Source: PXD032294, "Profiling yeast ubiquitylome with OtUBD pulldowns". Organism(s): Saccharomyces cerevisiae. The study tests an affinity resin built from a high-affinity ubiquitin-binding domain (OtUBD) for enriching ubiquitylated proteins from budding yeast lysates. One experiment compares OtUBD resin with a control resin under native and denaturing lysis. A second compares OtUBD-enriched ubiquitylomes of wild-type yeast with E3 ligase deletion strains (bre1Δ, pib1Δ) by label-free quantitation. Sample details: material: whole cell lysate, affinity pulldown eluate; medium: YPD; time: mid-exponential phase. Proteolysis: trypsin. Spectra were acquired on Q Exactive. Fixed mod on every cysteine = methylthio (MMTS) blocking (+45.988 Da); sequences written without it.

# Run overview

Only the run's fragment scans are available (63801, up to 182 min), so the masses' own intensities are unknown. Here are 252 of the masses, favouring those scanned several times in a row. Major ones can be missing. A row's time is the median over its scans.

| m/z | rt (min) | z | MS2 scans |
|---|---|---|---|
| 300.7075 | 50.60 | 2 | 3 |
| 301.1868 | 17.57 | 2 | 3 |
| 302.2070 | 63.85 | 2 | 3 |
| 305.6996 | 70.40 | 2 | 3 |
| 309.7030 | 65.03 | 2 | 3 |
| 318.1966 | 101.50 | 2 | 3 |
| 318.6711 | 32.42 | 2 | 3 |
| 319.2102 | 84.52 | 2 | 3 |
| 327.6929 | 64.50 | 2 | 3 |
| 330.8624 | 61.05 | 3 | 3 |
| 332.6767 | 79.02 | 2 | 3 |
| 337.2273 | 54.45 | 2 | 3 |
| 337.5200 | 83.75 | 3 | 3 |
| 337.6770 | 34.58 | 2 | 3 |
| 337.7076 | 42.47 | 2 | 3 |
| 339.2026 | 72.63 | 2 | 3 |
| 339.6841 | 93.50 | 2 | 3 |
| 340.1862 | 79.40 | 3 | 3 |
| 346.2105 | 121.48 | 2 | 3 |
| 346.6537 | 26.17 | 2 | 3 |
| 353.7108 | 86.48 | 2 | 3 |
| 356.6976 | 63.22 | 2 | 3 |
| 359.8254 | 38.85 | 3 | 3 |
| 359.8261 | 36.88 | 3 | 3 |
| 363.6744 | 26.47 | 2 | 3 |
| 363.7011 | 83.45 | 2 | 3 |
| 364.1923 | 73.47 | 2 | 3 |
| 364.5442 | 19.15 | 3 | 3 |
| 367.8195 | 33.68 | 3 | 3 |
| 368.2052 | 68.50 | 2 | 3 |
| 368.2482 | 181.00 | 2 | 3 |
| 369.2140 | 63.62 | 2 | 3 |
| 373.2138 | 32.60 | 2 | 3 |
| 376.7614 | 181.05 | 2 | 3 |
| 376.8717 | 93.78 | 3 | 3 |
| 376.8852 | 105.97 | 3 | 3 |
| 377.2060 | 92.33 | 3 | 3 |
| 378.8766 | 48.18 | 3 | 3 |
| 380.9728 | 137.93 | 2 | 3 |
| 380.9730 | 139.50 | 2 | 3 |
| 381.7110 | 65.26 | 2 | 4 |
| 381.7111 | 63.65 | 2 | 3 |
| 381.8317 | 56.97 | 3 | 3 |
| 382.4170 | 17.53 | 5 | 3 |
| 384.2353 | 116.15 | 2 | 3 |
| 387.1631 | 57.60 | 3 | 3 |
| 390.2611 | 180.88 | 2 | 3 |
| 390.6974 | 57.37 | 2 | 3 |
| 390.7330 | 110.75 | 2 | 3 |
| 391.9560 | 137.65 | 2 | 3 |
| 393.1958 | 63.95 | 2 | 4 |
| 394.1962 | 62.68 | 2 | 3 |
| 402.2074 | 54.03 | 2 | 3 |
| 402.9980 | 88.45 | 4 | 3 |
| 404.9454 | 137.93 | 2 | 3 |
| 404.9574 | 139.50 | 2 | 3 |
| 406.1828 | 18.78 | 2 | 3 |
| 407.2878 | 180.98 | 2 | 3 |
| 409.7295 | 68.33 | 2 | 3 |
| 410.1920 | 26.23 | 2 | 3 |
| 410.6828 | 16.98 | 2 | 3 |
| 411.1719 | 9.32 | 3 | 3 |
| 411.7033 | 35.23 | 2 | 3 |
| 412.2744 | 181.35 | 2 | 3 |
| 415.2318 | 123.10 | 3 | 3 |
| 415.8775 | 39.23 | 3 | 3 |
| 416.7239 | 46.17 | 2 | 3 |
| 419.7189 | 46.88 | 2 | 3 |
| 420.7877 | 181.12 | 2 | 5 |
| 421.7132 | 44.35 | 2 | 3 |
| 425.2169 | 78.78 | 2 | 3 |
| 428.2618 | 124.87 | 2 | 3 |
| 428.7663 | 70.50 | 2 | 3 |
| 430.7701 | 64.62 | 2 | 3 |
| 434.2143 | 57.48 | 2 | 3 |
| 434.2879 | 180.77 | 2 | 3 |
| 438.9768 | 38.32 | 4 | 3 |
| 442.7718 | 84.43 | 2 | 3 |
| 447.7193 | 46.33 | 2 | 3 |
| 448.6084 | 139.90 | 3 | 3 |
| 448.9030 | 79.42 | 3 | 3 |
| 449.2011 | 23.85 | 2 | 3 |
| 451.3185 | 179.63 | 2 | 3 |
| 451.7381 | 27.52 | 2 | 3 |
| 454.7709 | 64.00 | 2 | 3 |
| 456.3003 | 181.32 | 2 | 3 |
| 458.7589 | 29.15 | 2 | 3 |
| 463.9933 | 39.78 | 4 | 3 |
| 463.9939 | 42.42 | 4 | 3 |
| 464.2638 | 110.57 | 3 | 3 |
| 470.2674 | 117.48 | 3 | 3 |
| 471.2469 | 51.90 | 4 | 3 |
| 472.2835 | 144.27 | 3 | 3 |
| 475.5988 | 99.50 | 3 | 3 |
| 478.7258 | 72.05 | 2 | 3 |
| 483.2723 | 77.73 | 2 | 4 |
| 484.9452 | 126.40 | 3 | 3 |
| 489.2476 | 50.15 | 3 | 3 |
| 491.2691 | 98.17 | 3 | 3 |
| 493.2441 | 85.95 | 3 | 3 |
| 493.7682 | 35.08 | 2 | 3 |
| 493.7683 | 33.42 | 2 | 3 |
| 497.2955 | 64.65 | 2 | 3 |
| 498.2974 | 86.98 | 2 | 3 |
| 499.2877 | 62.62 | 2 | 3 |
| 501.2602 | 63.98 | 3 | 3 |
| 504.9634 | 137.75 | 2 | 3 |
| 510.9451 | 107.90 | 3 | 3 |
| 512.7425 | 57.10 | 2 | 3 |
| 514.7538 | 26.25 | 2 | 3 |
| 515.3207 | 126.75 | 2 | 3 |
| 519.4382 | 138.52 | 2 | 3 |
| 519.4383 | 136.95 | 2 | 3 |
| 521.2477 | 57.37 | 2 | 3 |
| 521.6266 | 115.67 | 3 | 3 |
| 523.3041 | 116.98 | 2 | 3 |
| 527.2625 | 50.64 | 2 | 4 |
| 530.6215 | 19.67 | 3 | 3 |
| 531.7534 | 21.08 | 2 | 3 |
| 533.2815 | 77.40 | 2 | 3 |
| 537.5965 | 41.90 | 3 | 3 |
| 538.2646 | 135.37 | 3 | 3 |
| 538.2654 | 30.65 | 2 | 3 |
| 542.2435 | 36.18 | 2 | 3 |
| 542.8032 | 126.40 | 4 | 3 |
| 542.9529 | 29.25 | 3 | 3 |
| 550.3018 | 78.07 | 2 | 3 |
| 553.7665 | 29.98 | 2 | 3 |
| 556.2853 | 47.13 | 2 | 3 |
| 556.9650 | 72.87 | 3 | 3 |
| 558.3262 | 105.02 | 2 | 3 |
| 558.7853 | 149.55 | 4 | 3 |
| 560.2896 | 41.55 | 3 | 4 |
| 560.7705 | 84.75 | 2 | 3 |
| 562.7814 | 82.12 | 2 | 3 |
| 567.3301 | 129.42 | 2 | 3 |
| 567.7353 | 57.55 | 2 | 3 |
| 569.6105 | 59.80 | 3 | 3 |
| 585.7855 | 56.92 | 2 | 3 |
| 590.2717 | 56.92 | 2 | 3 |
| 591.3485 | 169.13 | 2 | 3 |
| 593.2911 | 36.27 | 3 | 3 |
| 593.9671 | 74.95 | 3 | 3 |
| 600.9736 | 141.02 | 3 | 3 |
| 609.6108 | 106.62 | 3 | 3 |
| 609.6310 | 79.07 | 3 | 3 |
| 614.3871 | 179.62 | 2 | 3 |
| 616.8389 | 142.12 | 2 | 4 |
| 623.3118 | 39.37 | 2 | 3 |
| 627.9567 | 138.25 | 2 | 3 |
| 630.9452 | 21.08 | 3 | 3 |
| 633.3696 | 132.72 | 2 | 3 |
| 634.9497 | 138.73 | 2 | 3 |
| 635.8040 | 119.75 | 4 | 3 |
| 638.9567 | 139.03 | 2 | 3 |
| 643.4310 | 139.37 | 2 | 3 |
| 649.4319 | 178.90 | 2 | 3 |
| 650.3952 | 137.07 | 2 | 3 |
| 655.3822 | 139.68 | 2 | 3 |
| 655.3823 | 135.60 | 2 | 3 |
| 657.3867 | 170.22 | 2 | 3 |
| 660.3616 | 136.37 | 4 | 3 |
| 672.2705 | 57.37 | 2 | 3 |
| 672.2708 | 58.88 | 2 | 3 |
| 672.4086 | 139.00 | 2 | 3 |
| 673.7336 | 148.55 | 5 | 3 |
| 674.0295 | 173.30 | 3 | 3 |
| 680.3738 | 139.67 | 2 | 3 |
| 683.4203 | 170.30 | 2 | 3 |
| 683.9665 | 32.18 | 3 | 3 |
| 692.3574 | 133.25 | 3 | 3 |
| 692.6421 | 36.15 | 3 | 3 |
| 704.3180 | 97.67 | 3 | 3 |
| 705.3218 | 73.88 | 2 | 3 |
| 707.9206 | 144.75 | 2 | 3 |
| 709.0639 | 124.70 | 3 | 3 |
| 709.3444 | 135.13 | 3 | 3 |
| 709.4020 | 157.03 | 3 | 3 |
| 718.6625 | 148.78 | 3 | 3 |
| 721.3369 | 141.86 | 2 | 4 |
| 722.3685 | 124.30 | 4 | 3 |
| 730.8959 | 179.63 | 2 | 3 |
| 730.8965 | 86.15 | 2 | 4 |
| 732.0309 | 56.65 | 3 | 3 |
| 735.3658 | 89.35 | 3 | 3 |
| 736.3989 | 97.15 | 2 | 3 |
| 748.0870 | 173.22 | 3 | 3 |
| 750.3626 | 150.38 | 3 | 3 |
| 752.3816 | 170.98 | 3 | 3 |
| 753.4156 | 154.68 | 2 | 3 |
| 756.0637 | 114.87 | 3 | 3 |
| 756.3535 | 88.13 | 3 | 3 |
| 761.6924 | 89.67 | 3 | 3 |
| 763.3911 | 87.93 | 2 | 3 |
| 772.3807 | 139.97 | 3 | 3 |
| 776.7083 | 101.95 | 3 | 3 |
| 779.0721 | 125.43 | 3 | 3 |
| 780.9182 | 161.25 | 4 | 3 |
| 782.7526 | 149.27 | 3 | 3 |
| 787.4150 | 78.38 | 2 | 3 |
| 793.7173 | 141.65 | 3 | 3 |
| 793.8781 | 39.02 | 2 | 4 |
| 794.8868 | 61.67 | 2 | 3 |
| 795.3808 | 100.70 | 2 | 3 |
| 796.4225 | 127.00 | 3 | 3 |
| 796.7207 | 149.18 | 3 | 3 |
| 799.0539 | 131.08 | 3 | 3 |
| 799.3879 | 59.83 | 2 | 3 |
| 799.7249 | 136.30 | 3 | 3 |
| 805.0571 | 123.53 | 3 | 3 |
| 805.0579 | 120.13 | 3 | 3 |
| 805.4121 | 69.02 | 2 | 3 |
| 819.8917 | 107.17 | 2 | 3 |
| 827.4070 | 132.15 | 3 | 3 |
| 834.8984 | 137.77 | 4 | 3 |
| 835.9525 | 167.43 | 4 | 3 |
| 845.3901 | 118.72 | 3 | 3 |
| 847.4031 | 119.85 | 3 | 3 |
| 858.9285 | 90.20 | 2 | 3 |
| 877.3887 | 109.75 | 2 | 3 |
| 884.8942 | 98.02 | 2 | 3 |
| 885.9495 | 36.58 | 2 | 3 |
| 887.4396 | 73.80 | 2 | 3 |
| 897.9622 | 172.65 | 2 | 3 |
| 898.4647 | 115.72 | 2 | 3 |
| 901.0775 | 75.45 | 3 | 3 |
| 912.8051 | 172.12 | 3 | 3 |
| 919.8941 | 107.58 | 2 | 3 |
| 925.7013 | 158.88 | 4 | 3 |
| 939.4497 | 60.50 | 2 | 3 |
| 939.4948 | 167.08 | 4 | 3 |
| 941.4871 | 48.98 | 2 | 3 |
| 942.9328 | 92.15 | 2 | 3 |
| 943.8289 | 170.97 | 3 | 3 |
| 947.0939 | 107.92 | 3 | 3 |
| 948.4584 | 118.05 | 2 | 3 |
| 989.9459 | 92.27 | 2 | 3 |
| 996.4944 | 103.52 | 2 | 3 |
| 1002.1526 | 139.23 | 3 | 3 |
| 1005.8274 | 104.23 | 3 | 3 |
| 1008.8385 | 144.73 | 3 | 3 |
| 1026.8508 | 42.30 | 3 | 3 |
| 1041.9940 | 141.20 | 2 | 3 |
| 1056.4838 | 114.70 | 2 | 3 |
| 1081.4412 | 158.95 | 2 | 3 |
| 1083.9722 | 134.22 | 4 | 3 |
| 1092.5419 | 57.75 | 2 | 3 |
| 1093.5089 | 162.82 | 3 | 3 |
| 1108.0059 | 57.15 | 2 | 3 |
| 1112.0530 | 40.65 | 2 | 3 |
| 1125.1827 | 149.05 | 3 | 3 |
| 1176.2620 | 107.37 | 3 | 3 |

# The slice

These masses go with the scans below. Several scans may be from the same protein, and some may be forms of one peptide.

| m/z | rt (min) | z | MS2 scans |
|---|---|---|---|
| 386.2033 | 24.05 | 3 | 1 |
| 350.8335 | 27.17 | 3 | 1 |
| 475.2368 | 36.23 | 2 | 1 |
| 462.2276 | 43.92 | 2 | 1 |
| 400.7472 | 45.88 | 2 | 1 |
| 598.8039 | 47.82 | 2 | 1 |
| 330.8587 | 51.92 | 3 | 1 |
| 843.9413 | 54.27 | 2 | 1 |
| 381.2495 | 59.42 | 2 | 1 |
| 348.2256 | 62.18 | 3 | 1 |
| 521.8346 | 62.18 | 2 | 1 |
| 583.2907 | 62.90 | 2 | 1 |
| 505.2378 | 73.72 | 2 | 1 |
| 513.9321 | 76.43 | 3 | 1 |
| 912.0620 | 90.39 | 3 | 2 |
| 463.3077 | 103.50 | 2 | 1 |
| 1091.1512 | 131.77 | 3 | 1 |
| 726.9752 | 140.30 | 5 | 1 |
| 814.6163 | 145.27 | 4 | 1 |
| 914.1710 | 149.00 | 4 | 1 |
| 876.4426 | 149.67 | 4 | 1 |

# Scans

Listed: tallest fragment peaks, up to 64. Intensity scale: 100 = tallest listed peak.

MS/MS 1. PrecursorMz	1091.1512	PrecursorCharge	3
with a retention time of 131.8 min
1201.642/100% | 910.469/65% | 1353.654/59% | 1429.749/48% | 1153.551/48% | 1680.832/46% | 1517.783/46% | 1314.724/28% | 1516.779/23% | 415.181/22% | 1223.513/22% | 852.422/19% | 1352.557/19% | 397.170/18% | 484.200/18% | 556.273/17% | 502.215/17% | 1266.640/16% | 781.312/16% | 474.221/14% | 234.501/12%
Candidate: GYVTDMQHYQEM(+15.99)YQQSINEPEKFFDK
Posterior probability: 0.90
Protein: Acetyl-coenzyme A synthetase 2 (ACS2, P52910)
Assignments: 556.273: y4, 910.469: y7, 1153.551: y9, 1266.640: y10, 1353.654: y11, 1223.513: b10, 1352.557: b11

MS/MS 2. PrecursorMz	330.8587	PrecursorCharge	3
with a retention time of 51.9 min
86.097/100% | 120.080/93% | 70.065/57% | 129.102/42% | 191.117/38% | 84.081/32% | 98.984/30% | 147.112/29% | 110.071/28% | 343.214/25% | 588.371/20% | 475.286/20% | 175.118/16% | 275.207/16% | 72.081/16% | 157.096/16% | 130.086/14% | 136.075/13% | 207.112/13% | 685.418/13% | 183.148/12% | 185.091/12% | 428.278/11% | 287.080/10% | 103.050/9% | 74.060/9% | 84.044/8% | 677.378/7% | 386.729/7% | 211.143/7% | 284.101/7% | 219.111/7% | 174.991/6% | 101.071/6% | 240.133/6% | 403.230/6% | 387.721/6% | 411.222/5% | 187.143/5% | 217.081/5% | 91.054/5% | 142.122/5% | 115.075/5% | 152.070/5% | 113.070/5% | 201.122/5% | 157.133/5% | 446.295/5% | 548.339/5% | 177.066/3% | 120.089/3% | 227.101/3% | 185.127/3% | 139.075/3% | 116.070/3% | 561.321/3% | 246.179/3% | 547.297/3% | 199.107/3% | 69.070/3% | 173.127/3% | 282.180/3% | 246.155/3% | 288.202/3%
Candidate: AFSPLAEKK
Posterior probability: 0.99
Protein: Mitochondrial distribution and morphology protein 38 (MDM38, Q08179)
Assignments: 147.112: y1, 74.060: y1(2+), 275.207: y2, 475.286: y4, 588.371: y5, 685.418: y6, 343.214: y6(2+), 386.729: y7(2+), 219.111: b2, 129.102: y1-18, 130.086: y1-17, 191.117: a2, 157.096: internal-SP-28, 157.133: internal-LA-28, 183.148: internal-PL-28, 185.091: internal-SP, 185.127: internal-LA, 211.143: internal-PL, 282.180: internal-PLA, 411.222: internal-PLAE, 70.065: imm(P), 84.044: imm(E-18), 84.081: imm(K-17), 86.097: imm(L/I), 120.080: imm(F)

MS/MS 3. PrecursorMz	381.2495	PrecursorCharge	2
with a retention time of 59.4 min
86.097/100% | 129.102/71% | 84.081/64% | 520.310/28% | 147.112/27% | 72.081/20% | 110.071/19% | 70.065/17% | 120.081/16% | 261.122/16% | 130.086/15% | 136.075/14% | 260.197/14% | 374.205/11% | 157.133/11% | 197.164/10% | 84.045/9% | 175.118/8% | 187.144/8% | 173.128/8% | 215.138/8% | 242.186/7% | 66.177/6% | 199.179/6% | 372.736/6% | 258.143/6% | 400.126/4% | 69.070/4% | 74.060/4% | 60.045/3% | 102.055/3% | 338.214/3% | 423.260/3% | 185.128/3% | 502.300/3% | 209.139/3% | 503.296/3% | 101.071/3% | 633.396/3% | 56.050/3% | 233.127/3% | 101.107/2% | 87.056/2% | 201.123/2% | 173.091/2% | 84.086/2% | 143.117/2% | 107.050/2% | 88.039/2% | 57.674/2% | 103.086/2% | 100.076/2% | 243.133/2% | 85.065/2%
Candidate: unassigned

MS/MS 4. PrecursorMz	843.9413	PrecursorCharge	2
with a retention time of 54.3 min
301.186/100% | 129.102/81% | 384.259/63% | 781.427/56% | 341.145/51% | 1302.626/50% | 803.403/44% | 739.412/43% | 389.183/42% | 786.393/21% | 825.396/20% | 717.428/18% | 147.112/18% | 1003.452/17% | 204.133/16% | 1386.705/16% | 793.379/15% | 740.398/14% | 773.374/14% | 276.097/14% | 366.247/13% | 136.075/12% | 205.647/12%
Candidate: ALKAPQHFYNSQPGK at M+1
Posterior probability: 0.90
Protein: Acetyl-coenzyme A synthetase 2 (ACS2, P52910)
Assignments: 147.112: y1, 204.133: y2, 301.186: y3, 793.379: y7, 1302.626: y11, 384.259: b4, 129.102: y1-18, 366.247: b4-18, 136.075: imm(Y)

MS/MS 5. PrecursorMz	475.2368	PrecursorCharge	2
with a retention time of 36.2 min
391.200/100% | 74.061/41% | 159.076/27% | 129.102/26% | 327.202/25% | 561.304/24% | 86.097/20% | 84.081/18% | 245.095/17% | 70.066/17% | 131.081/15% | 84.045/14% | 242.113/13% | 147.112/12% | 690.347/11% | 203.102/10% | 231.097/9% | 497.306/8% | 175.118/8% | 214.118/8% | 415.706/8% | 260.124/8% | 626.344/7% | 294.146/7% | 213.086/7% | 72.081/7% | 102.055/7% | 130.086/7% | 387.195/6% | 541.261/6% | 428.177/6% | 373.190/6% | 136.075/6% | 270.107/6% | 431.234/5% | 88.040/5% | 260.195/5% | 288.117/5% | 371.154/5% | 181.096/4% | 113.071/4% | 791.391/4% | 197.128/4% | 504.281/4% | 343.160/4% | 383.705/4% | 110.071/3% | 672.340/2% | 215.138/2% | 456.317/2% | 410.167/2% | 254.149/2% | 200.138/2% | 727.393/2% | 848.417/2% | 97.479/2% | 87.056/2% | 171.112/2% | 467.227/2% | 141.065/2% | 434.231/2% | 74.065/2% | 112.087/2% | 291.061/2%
Candidate: TGTEGIPM(+15.99)K
Posterior probability: 0.99
Protein: Acetyl-coenzyme A synthetase 2 (ACS2, P52910)
Assignments: 147.112: y1, 294.146: y2, 391.200: y3, 504.281: y4, 561.304: y5, 690.347: y6, 791.391: y7, 848.417: y8, 159.076: b2, 260.124: b3, 129.102: y1-18, 130.086: y1-17, 327.202: y3-64, 373.190: y3-18, 497.306: y5-64, 672.340: y6-18, 727.393: y7-64, 387.195: y7-18(2+), 415.706: y8-18(2+), 141.065: b2-18, 242.113: b3-18, 371.154: b4-18, 428.177: b5-18, 541.261: b6-18, 74.061: a1, 131.081: a2, 171.112: internal-GI, 203.102: internal-TE-28, 213.086: internal-TE-18, 231.097: internal-TE, 245.095: internal-PM(+15.99), 270.107: internal-GTE-18, 288.117: internal-GTE, 70.066: imm(P), 84.045: imm(E-18), 84.081: imm(K-17), 86.097: imm(L/I), 102.055: imm(E)

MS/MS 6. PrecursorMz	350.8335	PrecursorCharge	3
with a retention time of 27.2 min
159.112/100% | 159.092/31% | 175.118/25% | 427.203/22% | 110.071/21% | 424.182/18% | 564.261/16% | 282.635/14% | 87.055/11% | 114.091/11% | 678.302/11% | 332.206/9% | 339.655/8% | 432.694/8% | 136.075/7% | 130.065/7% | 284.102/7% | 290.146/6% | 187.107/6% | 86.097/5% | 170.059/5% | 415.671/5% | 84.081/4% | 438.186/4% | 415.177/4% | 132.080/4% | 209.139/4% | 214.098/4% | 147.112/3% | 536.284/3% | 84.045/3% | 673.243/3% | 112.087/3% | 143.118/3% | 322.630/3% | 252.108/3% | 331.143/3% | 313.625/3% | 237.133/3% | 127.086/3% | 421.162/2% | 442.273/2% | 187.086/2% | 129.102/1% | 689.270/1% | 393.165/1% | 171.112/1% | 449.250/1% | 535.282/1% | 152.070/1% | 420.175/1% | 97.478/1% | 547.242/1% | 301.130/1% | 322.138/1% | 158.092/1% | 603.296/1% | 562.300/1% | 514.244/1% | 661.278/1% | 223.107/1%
Candidate: SVWNHHDR
Posterior probability: 0.99
Protein: Acetyl-coenzyme A synthetase 2 (ACS2, P52910)
Assignments: 175.118: y1, 290.146: y2, 427.203: y3, 564.261: y4, 282.635: y4(2+), 678.302: y5, 339.655: y5(2+), 432.694: y6(2+), 187.107: b2, 158.092: y1-17, 661.278: y5-17, 331.143: y5-17(2+), 424.182: y6-17(2+), 159.112: a2, 252.108: internal-NH, 301.130: internal-WN, 438.186: internal-WNH, 87.055: imm(N), 110.071: imm(H), 112.087: imm(R-17), 159.092: imm(W)

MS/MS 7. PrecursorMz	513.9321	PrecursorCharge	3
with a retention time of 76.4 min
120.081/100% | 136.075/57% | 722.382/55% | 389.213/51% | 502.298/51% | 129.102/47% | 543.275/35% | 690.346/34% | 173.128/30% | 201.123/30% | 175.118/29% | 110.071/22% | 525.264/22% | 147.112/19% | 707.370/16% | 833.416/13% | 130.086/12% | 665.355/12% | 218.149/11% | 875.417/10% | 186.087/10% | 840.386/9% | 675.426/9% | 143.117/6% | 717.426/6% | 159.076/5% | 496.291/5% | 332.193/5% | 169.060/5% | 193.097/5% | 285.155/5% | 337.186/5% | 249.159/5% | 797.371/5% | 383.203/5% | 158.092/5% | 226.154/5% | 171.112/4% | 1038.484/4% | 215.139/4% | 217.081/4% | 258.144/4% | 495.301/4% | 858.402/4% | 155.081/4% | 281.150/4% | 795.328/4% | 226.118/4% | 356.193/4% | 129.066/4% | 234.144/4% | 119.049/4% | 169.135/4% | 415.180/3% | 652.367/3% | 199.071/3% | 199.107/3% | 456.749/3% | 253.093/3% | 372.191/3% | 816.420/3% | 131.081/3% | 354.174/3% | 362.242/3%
Candidate: KPETSFQGYLGNAK
Posterior probability: 0.99
Protein: Very long-chain fatty acid transport protein (FAT1, P38225)
Assignments: 147.112: y1, 218.149: y2, 332.193: y3, 389.213: y4, 502.298: y5, 665.355: y6, 722.382: y7, 226.154: b2, 543.275: b5, 690.346: b6, 875.417: b8, 1038.484: b9, 129.102: y1-18, 130.086: y1-17, 201.123: y2-17, 372.191: y4-17, 833.416: y8-17, 337.186: b3-18, 525.264: b5-18, 858.402: b8-17, 143.117: internal-LG-28, 158.092: internal-QG-28, 171.112: internal-LG, 186.087: internal-QG, 285.155: internal-LGN, 356.193: internal-LGNA, 415.180: internal-PETS, 120.081: imm(F), 136.075: imm(Y)

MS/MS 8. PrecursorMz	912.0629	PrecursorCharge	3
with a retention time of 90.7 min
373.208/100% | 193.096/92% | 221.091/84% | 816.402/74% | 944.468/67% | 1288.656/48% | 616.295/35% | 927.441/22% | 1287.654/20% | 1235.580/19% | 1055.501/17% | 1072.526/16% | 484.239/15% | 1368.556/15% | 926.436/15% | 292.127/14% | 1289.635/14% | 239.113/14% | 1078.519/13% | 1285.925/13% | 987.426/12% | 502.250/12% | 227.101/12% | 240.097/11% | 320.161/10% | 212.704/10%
Against scan 1, the neutral mass is about 537.26 Da lighter. Shifted by that mass: scan 1's y7 to 373.208 (y3 here), y9 to 616.295 (y5 here), y11 to 816.402 (y7 here).
Candidate: GYVTDM(+15.99)QHYQEMYQQSINEPEK
Posterior probability: 0.85
Protein: Acetyl-coenzyme A synthetase 2 (ACS2, P52910)
Assignments: 373.208: y3, 502.250: y4, 616.295: y5, 816.402: y7, 944.468: y8, 1072.526: y9, 1235.580: y10, 221.091: b2, 320.161: b3, 1368.556: b11, 484.239: y4-18, 927.441: y8-17, 1055.501: y9-17, 193.096: a2, 227.101: internal-EP, 292.127: internal-YQ

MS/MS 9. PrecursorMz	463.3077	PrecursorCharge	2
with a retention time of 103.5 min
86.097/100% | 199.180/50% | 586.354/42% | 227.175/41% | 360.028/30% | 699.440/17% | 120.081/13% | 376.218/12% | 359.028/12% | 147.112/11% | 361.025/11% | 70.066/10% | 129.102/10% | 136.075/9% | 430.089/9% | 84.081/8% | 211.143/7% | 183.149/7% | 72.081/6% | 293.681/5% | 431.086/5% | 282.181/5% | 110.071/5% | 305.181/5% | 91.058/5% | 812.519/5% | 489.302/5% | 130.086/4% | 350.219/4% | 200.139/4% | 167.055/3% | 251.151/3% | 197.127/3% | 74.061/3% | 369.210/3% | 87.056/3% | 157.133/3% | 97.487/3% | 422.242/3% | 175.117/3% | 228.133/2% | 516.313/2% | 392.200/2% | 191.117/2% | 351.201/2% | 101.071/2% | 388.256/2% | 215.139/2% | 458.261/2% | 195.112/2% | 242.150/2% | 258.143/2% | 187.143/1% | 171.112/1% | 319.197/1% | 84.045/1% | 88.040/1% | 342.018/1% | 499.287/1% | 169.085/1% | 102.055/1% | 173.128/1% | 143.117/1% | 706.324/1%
Candidate: LIITPIQK
Posterior probability: 0.85
Alternative assignments: LIIPTIQK - 0.15
Two adjacent residues could be the other way round.
Protein: Very long-chain fatty acid transport protein (FAT1, P38225)
Assignments (best match): 147.112: y1, 388.256: y3, 586.354: y5, 293.681: y5(2+), 699.440: y6, 350.219: y6(2+), 812.519: y7, 227.175: b2, 129.102: y1-18, 130.086: y1-17, 258.143: y2-17, 199.180: a2, 183.149: internal-PI-28, 187.143: internal-IT-28, 197.127: internal-IT-18, 211.143: internal-PI, 215.139: internal-IT, 242.150: internal-IQ, 70.066: imm(P), 74.061: imm(T), 84.045: imm(Q-17), 84.081: imm(K-17), 86.097: imm(L/I), 101.071: imm(Q)

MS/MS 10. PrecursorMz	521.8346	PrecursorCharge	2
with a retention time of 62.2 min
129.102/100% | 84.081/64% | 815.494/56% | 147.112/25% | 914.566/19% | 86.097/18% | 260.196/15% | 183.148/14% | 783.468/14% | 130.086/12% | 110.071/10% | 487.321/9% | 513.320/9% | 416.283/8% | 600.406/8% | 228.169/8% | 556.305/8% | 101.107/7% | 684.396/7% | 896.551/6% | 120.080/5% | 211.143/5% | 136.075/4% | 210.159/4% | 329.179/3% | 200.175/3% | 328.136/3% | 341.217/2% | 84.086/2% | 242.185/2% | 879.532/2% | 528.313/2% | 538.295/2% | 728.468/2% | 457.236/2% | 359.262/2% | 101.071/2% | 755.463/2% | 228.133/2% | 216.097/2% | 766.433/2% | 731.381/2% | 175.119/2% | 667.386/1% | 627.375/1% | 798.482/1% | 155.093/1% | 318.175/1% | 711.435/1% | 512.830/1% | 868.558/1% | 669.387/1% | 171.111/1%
Candidate: KVSQIAGVLK
Posterior probability: 0.99
Protein: Acetyl-coenzyme A synthetase 2 (ACS2, P52910)
Assignments: 147.112: y1, 260.196: y2, 359.262: y3, 416.283: y4, 487.321: y5, 600.406: y6, 728.468: y7, 815.494: y8, 914.566: y9, 228.169: b2, 627.375: b6, 684.396: b7, 783.468: b8, 896.551: b9, 129.102: y1-18, 130.086: y1-17, 242.185: y2-18, 711.435: y7-17, 210.159: b2-18, 211.143: b2-17, 879.532: b9-17, 101.107: a1, 200.175: a2, 868.558: a9, 512.830: p-18(2+), 513.320: p-17(2+), 216.097: internal-SQ, 228.133: internal-AGV, 329.179: internal-SQI, 341.217: internal-IAGV, 84.081: imm(K-17), 86.097: imm(L/I), 101.071: imm(Q)

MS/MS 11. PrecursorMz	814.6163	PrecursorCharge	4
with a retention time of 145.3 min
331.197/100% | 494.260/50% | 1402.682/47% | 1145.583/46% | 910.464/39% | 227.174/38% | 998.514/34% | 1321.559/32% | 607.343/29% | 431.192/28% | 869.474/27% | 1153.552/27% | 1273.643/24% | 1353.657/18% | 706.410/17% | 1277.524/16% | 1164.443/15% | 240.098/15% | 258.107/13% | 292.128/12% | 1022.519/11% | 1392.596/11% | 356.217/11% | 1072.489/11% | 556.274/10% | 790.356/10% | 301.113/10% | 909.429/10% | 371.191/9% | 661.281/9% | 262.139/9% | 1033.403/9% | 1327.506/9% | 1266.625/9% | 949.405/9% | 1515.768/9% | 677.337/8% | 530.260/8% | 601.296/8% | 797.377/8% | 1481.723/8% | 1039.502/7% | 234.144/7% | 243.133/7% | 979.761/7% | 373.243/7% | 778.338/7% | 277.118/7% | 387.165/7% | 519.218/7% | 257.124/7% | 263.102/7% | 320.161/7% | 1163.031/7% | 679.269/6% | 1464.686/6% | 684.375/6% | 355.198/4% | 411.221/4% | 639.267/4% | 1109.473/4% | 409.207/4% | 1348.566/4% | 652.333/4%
Relative to scan 1, the neutral mass is about 16.00 Da lighter. The peaks in common include that scan's y4, y7, y9, y10 and y11.
Candidate: GYVTDMQHYQEMYQQSINEPEKFFDK
Posterior probability: 0.90
Protein: Acetyl-coenzyme A synthetase 2 (ACS2, P52910)
Assignments: 262.139: y2, 409.207: y3, 556.274: y4, 684.375: y5, 910.464: y7, 1039.502: y8, 1153.552: y9, 1266.625: y10, 1353.657: y11, 677.337: y11(2+), 1481.723: y12, 320.161: b3, 1464.686: y12-17, 1072.489: y17-17(2+), 1277.524: b21-18(2+)

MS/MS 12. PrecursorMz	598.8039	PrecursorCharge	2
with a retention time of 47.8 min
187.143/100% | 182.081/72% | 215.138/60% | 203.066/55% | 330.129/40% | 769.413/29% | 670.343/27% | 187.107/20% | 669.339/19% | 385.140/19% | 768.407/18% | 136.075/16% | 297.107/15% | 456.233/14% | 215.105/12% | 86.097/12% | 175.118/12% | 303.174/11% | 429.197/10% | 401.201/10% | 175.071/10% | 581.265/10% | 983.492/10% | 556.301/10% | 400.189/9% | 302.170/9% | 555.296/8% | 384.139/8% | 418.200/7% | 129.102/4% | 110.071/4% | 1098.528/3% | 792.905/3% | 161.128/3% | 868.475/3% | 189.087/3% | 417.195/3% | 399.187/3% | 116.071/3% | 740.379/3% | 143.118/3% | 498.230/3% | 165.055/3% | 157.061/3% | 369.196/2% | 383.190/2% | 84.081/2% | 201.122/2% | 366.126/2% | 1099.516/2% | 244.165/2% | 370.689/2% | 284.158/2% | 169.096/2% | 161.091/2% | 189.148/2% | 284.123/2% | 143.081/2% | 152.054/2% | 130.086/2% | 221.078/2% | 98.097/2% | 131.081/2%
Candidate: VDDVVNVSGHR
Posterior probability: 0.99
Protein: Acetyl-coenzyme A synthetase 2 (ACS2, P52910) (or a close relative)
Assignments: 175.118: y1, 369.196: y3, 456.233: y4, 555.296: y5, 669.339: y6, 768.407: y7, 215.105: b2, 330.129: b3, 429.197: b4, 187.107: a2, 401.201: a4, 110.071: imm(H)

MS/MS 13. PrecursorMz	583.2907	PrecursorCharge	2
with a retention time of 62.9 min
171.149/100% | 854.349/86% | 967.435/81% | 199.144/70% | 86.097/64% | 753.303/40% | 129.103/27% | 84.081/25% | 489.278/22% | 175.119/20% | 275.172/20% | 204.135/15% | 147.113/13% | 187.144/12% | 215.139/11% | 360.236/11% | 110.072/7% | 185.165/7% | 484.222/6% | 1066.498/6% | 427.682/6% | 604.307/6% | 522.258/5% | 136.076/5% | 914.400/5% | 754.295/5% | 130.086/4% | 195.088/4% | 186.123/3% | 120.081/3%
Candidate: VVITCDEGKR
Posterior probability: 0.99
Protein: Acetyl-coenzyme A synthetase 2 (ACS2, P52910)
Assignments: 175.119: y1, 360.236: y3, 489.278: y4, 604.307: y5, 753.303: y6, 854.349: y7, 427.682: y7(2+), 967.435: y8, 484.222: y8(2+), 1066.498: y9, 199.144: b2, 171.149: a2, 186.123: internal-GK, 187.144: internal-IT-28, 215.139: internal-IT, 84.081: imm(K-17), 86.097: imm(L/I)

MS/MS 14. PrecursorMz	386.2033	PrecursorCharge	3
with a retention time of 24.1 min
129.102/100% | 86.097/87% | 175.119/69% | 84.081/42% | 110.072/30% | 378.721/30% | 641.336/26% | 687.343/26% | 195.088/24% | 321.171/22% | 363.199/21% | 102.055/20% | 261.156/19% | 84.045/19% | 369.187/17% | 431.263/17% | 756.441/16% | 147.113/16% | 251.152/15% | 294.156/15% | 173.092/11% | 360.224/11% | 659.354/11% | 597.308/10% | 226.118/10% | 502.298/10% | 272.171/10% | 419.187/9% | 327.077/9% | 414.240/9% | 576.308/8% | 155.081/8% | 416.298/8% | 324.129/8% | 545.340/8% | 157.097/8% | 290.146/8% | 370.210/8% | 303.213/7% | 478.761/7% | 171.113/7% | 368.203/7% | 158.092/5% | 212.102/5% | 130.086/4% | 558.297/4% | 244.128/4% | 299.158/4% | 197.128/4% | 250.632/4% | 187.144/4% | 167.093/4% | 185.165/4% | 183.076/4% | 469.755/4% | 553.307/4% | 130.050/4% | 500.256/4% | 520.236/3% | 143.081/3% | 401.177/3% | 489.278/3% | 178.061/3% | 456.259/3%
Candidate: LHSTSEAAVNK
Posterior probability: 0.99
Protein: Mannan polymerase complexes subunit MNN9 (MNN9, P39107)
Assignments: 147.113: y1, 261.156: y2, 360.224: y3, 431.263: y4, 502.298: y5, 251.152: b2, 129.102: y1-18, 130.086: y1-17, 244.128: y2-17, 84.045: imm(E-18), 84.081: imm(K-17), 86.097: imm(L/I), 102.055: imm(E), 110.072: imm(H)

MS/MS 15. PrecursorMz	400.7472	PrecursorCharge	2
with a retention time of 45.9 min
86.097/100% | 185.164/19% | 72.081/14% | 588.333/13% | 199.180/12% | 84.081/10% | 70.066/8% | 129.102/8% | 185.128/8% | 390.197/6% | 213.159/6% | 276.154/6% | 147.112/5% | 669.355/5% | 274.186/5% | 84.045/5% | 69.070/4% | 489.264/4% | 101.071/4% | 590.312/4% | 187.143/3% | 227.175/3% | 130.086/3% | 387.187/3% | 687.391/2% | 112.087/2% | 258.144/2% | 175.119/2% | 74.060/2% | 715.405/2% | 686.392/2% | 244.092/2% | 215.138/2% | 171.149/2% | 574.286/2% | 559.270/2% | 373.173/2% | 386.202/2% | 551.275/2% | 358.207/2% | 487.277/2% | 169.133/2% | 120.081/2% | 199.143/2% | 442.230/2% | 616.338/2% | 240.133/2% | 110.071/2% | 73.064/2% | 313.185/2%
Candidate: LVVVNEK
Posterior probability: 0.99
Protein: Mitochondrial distribution and morphology protein 38 (MDM38, Q08179)
Assignments: 147.112: y1, 276.154: y2, 390.197: y3, 489.264: y4, 588.333: y5, 213.159: b2, 129.102: y1-18, 130.086: y1-17, 258.144: y2-18, 373.173: y3-17, 185.164: a2, 171.149: internal-VV-28, 199.143: internal-VV, 244.092: internal-NE, 313.185: internal-VVN, 442.230: internal-VVNE, 72.081: imm(V), 84.045: imm(E-18), 84.081: imm(K-17), 86.097: imm(L/I)

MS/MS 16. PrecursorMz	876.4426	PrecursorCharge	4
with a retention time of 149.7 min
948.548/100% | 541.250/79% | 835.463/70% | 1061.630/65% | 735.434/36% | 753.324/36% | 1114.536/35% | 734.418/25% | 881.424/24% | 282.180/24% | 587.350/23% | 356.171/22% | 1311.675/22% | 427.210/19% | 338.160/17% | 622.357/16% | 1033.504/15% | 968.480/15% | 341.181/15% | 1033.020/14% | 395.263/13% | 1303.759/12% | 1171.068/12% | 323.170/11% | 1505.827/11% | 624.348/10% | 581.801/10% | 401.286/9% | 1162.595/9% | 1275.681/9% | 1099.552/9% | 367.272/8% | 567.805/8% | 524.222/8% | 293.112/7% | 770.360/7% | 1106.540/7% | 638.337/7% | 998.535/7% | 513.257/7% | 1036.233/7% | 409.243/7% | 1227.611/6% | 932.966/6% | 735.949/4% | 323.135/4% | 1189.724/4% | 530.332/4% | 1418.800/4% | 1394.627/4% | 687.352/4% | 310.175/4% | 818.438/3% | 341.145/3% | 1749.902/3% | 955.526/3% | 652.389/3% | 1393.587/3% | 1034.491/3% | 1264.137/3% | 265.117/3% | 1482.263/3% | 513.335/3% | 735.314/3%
Candidate: HAFANPDKPALIYEADDESDNKIITFGELLR
Posterior probability: 0.99
Protein: Acetyl-coenzyme A synthetase 2 (ACS2, P52910)
Assignments: 401.286: y3, 530.332: y4, 587.350: y5, 734.418: y6, 835.463: y7, 948.548: y8, 1061.630: y9, 1189.724: y10, 1303.759: y11, 652.389: y11(2+), 1418.800: y12, 1505.827: y13, 1749.902: y15, 932.966: y16(2+), 968.480: y17(2+), 1114.536: y19(2+), 1171.068: y20(2+), 1227.611: y21(2+), 1311.675: y23(2+), 356.171: b3, 427.210: b4, 541.250: b5, 753.324: b7, 881.424: b8, 1162.595: b11, 581.801: b11(2+), 1275.681: b12, 638.337: b12(2+), 818.438: y7-17, 338.160: b3-18, 524.222: b5-17, 735.314: b7-18, 513.257: a5, 265.117: internal-YE-28, 282.180: internal-PAL, 293.112: internal-YE, 341.181: internal-PDK, 395.263: internal-PALI, 622.357: internal-PDKPAL

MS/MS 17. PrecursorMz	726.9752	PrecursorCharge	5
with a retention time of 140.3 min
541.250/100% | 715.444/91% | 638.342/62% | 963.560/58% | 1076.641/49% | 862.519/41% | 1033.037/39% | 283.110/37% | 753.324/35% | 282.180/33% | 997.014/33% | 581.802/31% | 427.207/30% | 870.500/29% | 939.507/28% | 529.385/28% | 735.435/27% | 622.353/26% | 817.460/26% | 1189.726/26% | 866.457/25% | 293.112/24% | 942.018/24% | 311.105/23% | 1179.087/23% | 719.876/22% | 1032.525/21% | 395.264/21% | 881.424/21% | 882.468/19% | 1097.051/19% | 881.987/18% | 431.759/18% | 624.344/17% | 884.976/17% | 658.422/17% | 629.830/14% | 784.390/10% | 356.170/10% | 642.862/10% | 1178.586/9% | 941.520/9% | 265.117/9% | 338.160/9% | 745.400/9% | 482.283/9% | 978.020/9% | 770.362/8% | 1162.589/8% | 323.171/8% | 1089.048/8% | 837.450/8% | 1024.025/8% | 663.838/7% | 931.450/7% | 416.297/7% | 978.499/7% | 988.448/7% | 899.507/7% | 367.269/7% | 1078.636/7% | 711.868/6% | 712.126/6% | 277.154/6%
Relative to scan 16, this peptide measures about 128.10 Da heavier. The peaks in common include scan 16's b3, b4, b5, b7, b8, b11, b11(2+) and b12(2+). Moved by the same mass: that scan's y3 to 529.385 (y4 here), y4 to 658.422 (y5 here), y5 to 715.444 (y6 here), y6 to 862.519 (y7 here), y7 to 963.560 (y8 here).
Candidate: HAFANPDKPALIYEADDESDNKIITFGELLRK
Posterior probability: 0.99
Protein: Acetyl-coenzyme A synthetase 2 (ACS2, P52910)
Assignments: 416.297: y3, 529.385: y4, 658.422: y5, 715.444: y6, 862.519: y7, 431.759: y7(2+), 963.560: y8, 482.283: y8(2+), 1076.641: y9, 1189.726: y10, 817.460: y14(2+), 881.987: y15(2+), 939.507: y16(2+), 997.014: y17(2+), 1032.525: y18(2+), 1097.051: y19(2+), 1178.586: y20(2+), 356.170: b3, 427.207: b4, 541.250: b5, 753.324: b7, 881.424: b8, 1162.589: b11, 581.802: b11(2+), 638.342: b12(2+), 719.876: b13(2+), 784.390: b14(2+), 1024.025: y18-17(2+), 338.160: b3-18, 629.830: b12-17(2+), 265.117: internal-YE-28, 277.154: internal-IY, 282.180: internal-PAL, 293.112: internal-YE, 395.264: internal-PALI, 622.353: internal-PDKPAL, 1179.087: y20(2+) iso1

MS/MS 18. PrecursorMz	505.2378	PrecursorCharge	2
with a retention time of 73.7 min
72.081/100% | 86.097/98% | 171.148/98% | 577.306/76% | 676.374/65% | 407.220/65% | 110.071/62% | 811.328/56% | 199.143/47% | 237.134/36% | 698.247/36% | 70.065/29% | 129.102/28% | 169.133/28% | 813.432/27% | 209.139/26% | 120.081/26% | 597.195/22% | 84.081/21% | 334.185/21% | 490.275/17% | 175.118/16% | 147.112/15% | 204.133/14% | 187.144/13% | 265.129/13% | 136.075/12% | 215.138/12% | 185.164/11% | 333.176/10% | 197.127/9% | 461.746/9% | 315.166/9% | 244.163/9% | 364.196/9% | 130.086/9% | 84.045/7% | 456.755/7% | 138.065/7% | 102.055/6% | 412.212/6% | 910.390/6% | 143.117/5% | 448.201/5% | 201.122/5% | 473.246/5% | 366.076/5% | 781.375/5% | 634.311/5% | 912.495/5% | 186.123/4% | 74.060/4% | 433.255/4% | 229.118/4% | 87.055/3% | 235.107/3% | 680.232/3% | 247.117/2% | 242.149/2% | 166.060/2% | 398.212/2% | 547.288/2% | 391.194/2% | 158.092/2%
Against scan 13, the neutral mass is about 156.11 Da lighter. The peaks in common include scan 13's b2. Moved by the same mass: scan 13's y3 to 204.133 (y2 here), y4 to 333.176 (y3 here), y5 to 448.201 (y4 here), y6 to 597.195 (y5 here), y7 to 698.247 (y6 here).
Candidate: VVITCDEGK
Posterior probability: 0.99
Protein: Acetyl-coenzyme A synthetase 2 (ACS2, P52910)
Assignments: 147.112: y1, 204.133: y2, 333.176: y3, 448.201: y4, 597.195: y5, 698.247: y6, 811.328: y7, 910.390: y8, 199.143: b2, 129.102: y1-18, 130.086: y1-17, 186.123: y2-18, 315.166: y3-18, 680.232: y6-18, 171.148: a2, 187.144: internal-IT-28, 197.127: internal-IT-18, 215.138: internal-IT, 366.076: internal-TCD, 72.081: imm(V), 74.060: imm(T), 84.045: imm(E-18), 84.081: imm(K-17), 86.097: imm(L/I), 102.055: imm(E)

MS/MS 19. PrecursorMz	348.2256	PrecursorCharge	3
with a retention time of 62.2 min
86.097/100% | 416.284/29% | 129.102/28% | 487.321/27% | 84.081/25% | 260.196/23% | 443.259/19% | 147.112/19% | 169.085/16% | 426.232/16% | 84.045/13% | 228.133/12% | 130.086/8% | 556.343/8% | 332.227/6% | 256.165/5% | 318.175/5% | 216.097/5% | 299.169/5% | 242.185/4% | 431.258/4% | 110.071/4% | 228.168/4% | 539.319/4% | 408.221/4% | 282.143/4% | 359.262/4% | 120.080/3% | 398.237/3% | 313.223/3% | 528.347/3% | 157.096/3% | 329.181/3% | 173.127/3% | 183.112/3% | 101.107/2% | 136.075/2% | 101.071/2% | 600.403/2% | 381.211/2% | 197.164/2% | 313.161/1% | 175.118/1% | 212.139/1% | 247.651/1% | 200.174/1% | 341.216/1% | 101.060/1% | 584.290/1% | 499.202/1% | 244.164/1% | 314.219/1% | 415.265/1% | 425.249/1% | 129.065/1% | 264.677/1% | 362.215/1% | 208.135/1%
Same neutral mass as scan 10, at another charge and at about the same time. Recurring here: scan 10's b2, y1, y2, y3, y4, y5 and y6.
Candidate: KVSQIAGVLK
Posterior probability: 0.99
Protein: Acetyl-coenzyme A synthetase 2 (ACS2, P52910)
Assignments: 147.112: y1, 260.196: y2, 359.262: y3, 416.284: y4, 487.321: y5, 244.164: y5(2+), 600.403: y6, 228.168: b2, 443.259: b4, 556.343: b5, 129.102: y1-18, 130.086: y1-17, 242.185: y2-18, 425.249: b4-18, 426.232: b4-17, 539.319: b5-17, 101.107: a1, 200.174: a2, 415.265: a4, 528.347: a5, 129.065: internal-AG, 157.096: internal-GV, 216.097: internal-SQ, 228.133: internal-AGV, 329.181: internal-SQI, 341.216: internal-IAGV, 84.045: imm(Q-17), 84.081: imm(K-17), 86.097: imm(L/I), 101.071: imm(Q)

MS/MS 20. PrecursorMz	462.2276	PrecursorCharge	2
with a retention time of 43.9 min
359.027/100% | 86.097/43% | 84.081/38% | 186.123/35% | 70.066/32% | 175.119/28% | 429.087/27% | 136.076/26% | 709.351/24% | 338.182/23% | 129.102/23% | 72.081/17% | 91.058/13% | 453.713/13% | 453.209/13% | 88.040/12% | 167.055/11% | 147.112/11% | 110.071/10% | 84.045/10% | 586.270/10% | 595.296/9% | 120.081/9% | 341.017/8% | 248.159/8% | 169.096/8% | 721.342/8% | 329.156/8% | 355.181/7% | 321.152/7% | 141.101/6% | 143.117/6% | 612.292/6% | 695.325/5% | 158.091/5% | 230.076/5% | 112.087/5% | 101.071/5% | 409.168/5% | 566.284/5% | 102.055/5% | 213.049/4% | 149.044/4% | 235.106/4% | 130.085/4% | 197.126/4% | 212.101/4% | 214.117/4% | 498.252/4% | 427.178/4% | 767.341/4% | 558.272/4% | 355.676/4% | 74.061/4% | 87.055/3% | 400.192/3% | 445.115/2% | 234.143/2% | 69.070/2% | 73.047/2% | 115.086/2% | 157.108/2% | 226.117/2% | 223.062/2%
Candidate: RGDAWYR
Posterior probability: 0.99
Protein: Very long-chain fatty acid transport protein (FAT1, P38225)
Assignments: 175.119: y1, 338.182: y2, 595.296: y4, 767.341: y6, 329.156: b3, 400.192: b4, 586.270: b5, 157.108: y1-18, 158.091: y1-17, 321.152: y2-17, 558.272: a5, 453.713: p-17(2+), 88.040: imm(D), 112.087: imm(R-17), 136.076: imm(Y)

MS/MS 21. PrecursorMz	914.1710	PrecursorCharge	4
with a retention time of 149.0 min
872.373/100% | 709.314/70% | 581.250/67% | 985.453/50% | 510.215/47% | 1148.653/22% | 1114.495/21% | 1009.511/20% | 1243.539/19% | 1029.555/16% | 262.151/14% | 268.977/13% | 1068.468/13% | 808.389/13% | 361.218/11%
Candidate: LKDIM(+15.99)NDDKTIDYEGVESLSQEELYQACVSR
Posterior probability: 0.90
Protein: Mitochondrial distribution and morphology protein 38 (MDM38, Q08179)
Assignments: 262.151: y2, 361.218: y3, 510.215: y4, 581.250: y5, 709.314: y6, 872.373: y7, 985.453: y8, 1114.495: y9, 1243.539: y10

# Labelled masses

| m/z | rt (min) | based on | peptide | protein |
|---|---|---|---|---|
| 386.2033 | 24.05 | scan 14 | LHSTSEAAVNK | MNN9 |
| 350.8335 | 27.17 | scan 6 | SVWNHHDR | ACS2 |
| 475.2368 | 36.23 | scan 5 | TGTEGIPM(+15.99)K | ACS2 |
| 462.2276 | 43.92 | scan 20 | RGDAWYR | FAT1 |
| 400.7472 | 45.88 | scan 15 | LVVVNEK | MDM38 |
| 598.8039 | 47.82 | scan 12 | VDDVVNVSGHR | ACS2 (or a close relative) |
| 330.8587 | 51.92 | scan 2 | AFSPLAEKK | MDM38 |
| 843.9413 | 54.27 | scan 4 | ALKAPQHFYNSQPGK at M+1 | ACS2 |
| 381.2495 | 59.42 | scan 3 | unlabelled | - |
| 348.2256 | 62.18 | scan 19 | KVSQIAGVLK | ACS2 |
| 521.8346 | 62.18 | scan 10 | KVSQIAGVLK | ACS2 |
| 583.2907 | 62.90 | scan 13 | VVITCDEGKR | ACS2 |
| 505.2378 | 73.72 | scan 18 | VVITCDEGK | ACS2 |
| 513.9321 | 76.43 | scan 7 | KPETSFQGYLGNAK | FAT1 |
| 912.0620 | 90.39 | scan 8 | GYVTDM(+15.99)QHYQEMYQQSINEPEK | ACS2 |
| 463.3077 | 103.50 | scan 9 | LIITPIQK | FAT1 |
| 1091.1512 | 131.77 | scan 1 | GYVTDMQHYQEM(+15.99)YQQSINEPEKFFDK | ACS2 |
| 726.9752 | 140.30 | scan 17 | HAFANPDKPALIYEADDESDNKIITFGELLRK | ACS2 |
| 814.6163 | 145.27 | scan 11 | GYVTDMQHYQEMYQQSINEPEKFFDK | ACS2 |
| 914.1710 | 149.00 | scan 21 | LKDIM(+15.99)NDDKTIDYEGVESLSQEELYQACVSR | MDM38 |
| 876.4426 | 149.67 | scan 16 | HAFANPDKPALIYEADDESDNKIITFGELLR | ACS2 |

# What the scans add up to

- Scans 1, 4, 5, 6, 8, 10, 11, 12, 13, 16, 17, 18 and 19: 11 peptides of Acetyl-coenzyme A synthetase 2 (ACS2, P52910). These scans cover residues 17-57, 100-140, 197-206, 236-244, 492-499 and 532-542 of its 683 residues. 1 of the peptides could also come from a close relative.
- Scans 2, 15 and 21: 3 peptides of Mitochondrial distribution and morphology protein 38 (MDM38, Q08179). These scans cover residues 288-318, 370-378 and 469-475 of its 573 residues.
- Scans 7, 9 and 20: 3 peptides of Very long-chain fatty acid transport protein (FAT1, P38225). These scans cover residues 24-31, 473-486 and 499-505 of its 669 residues.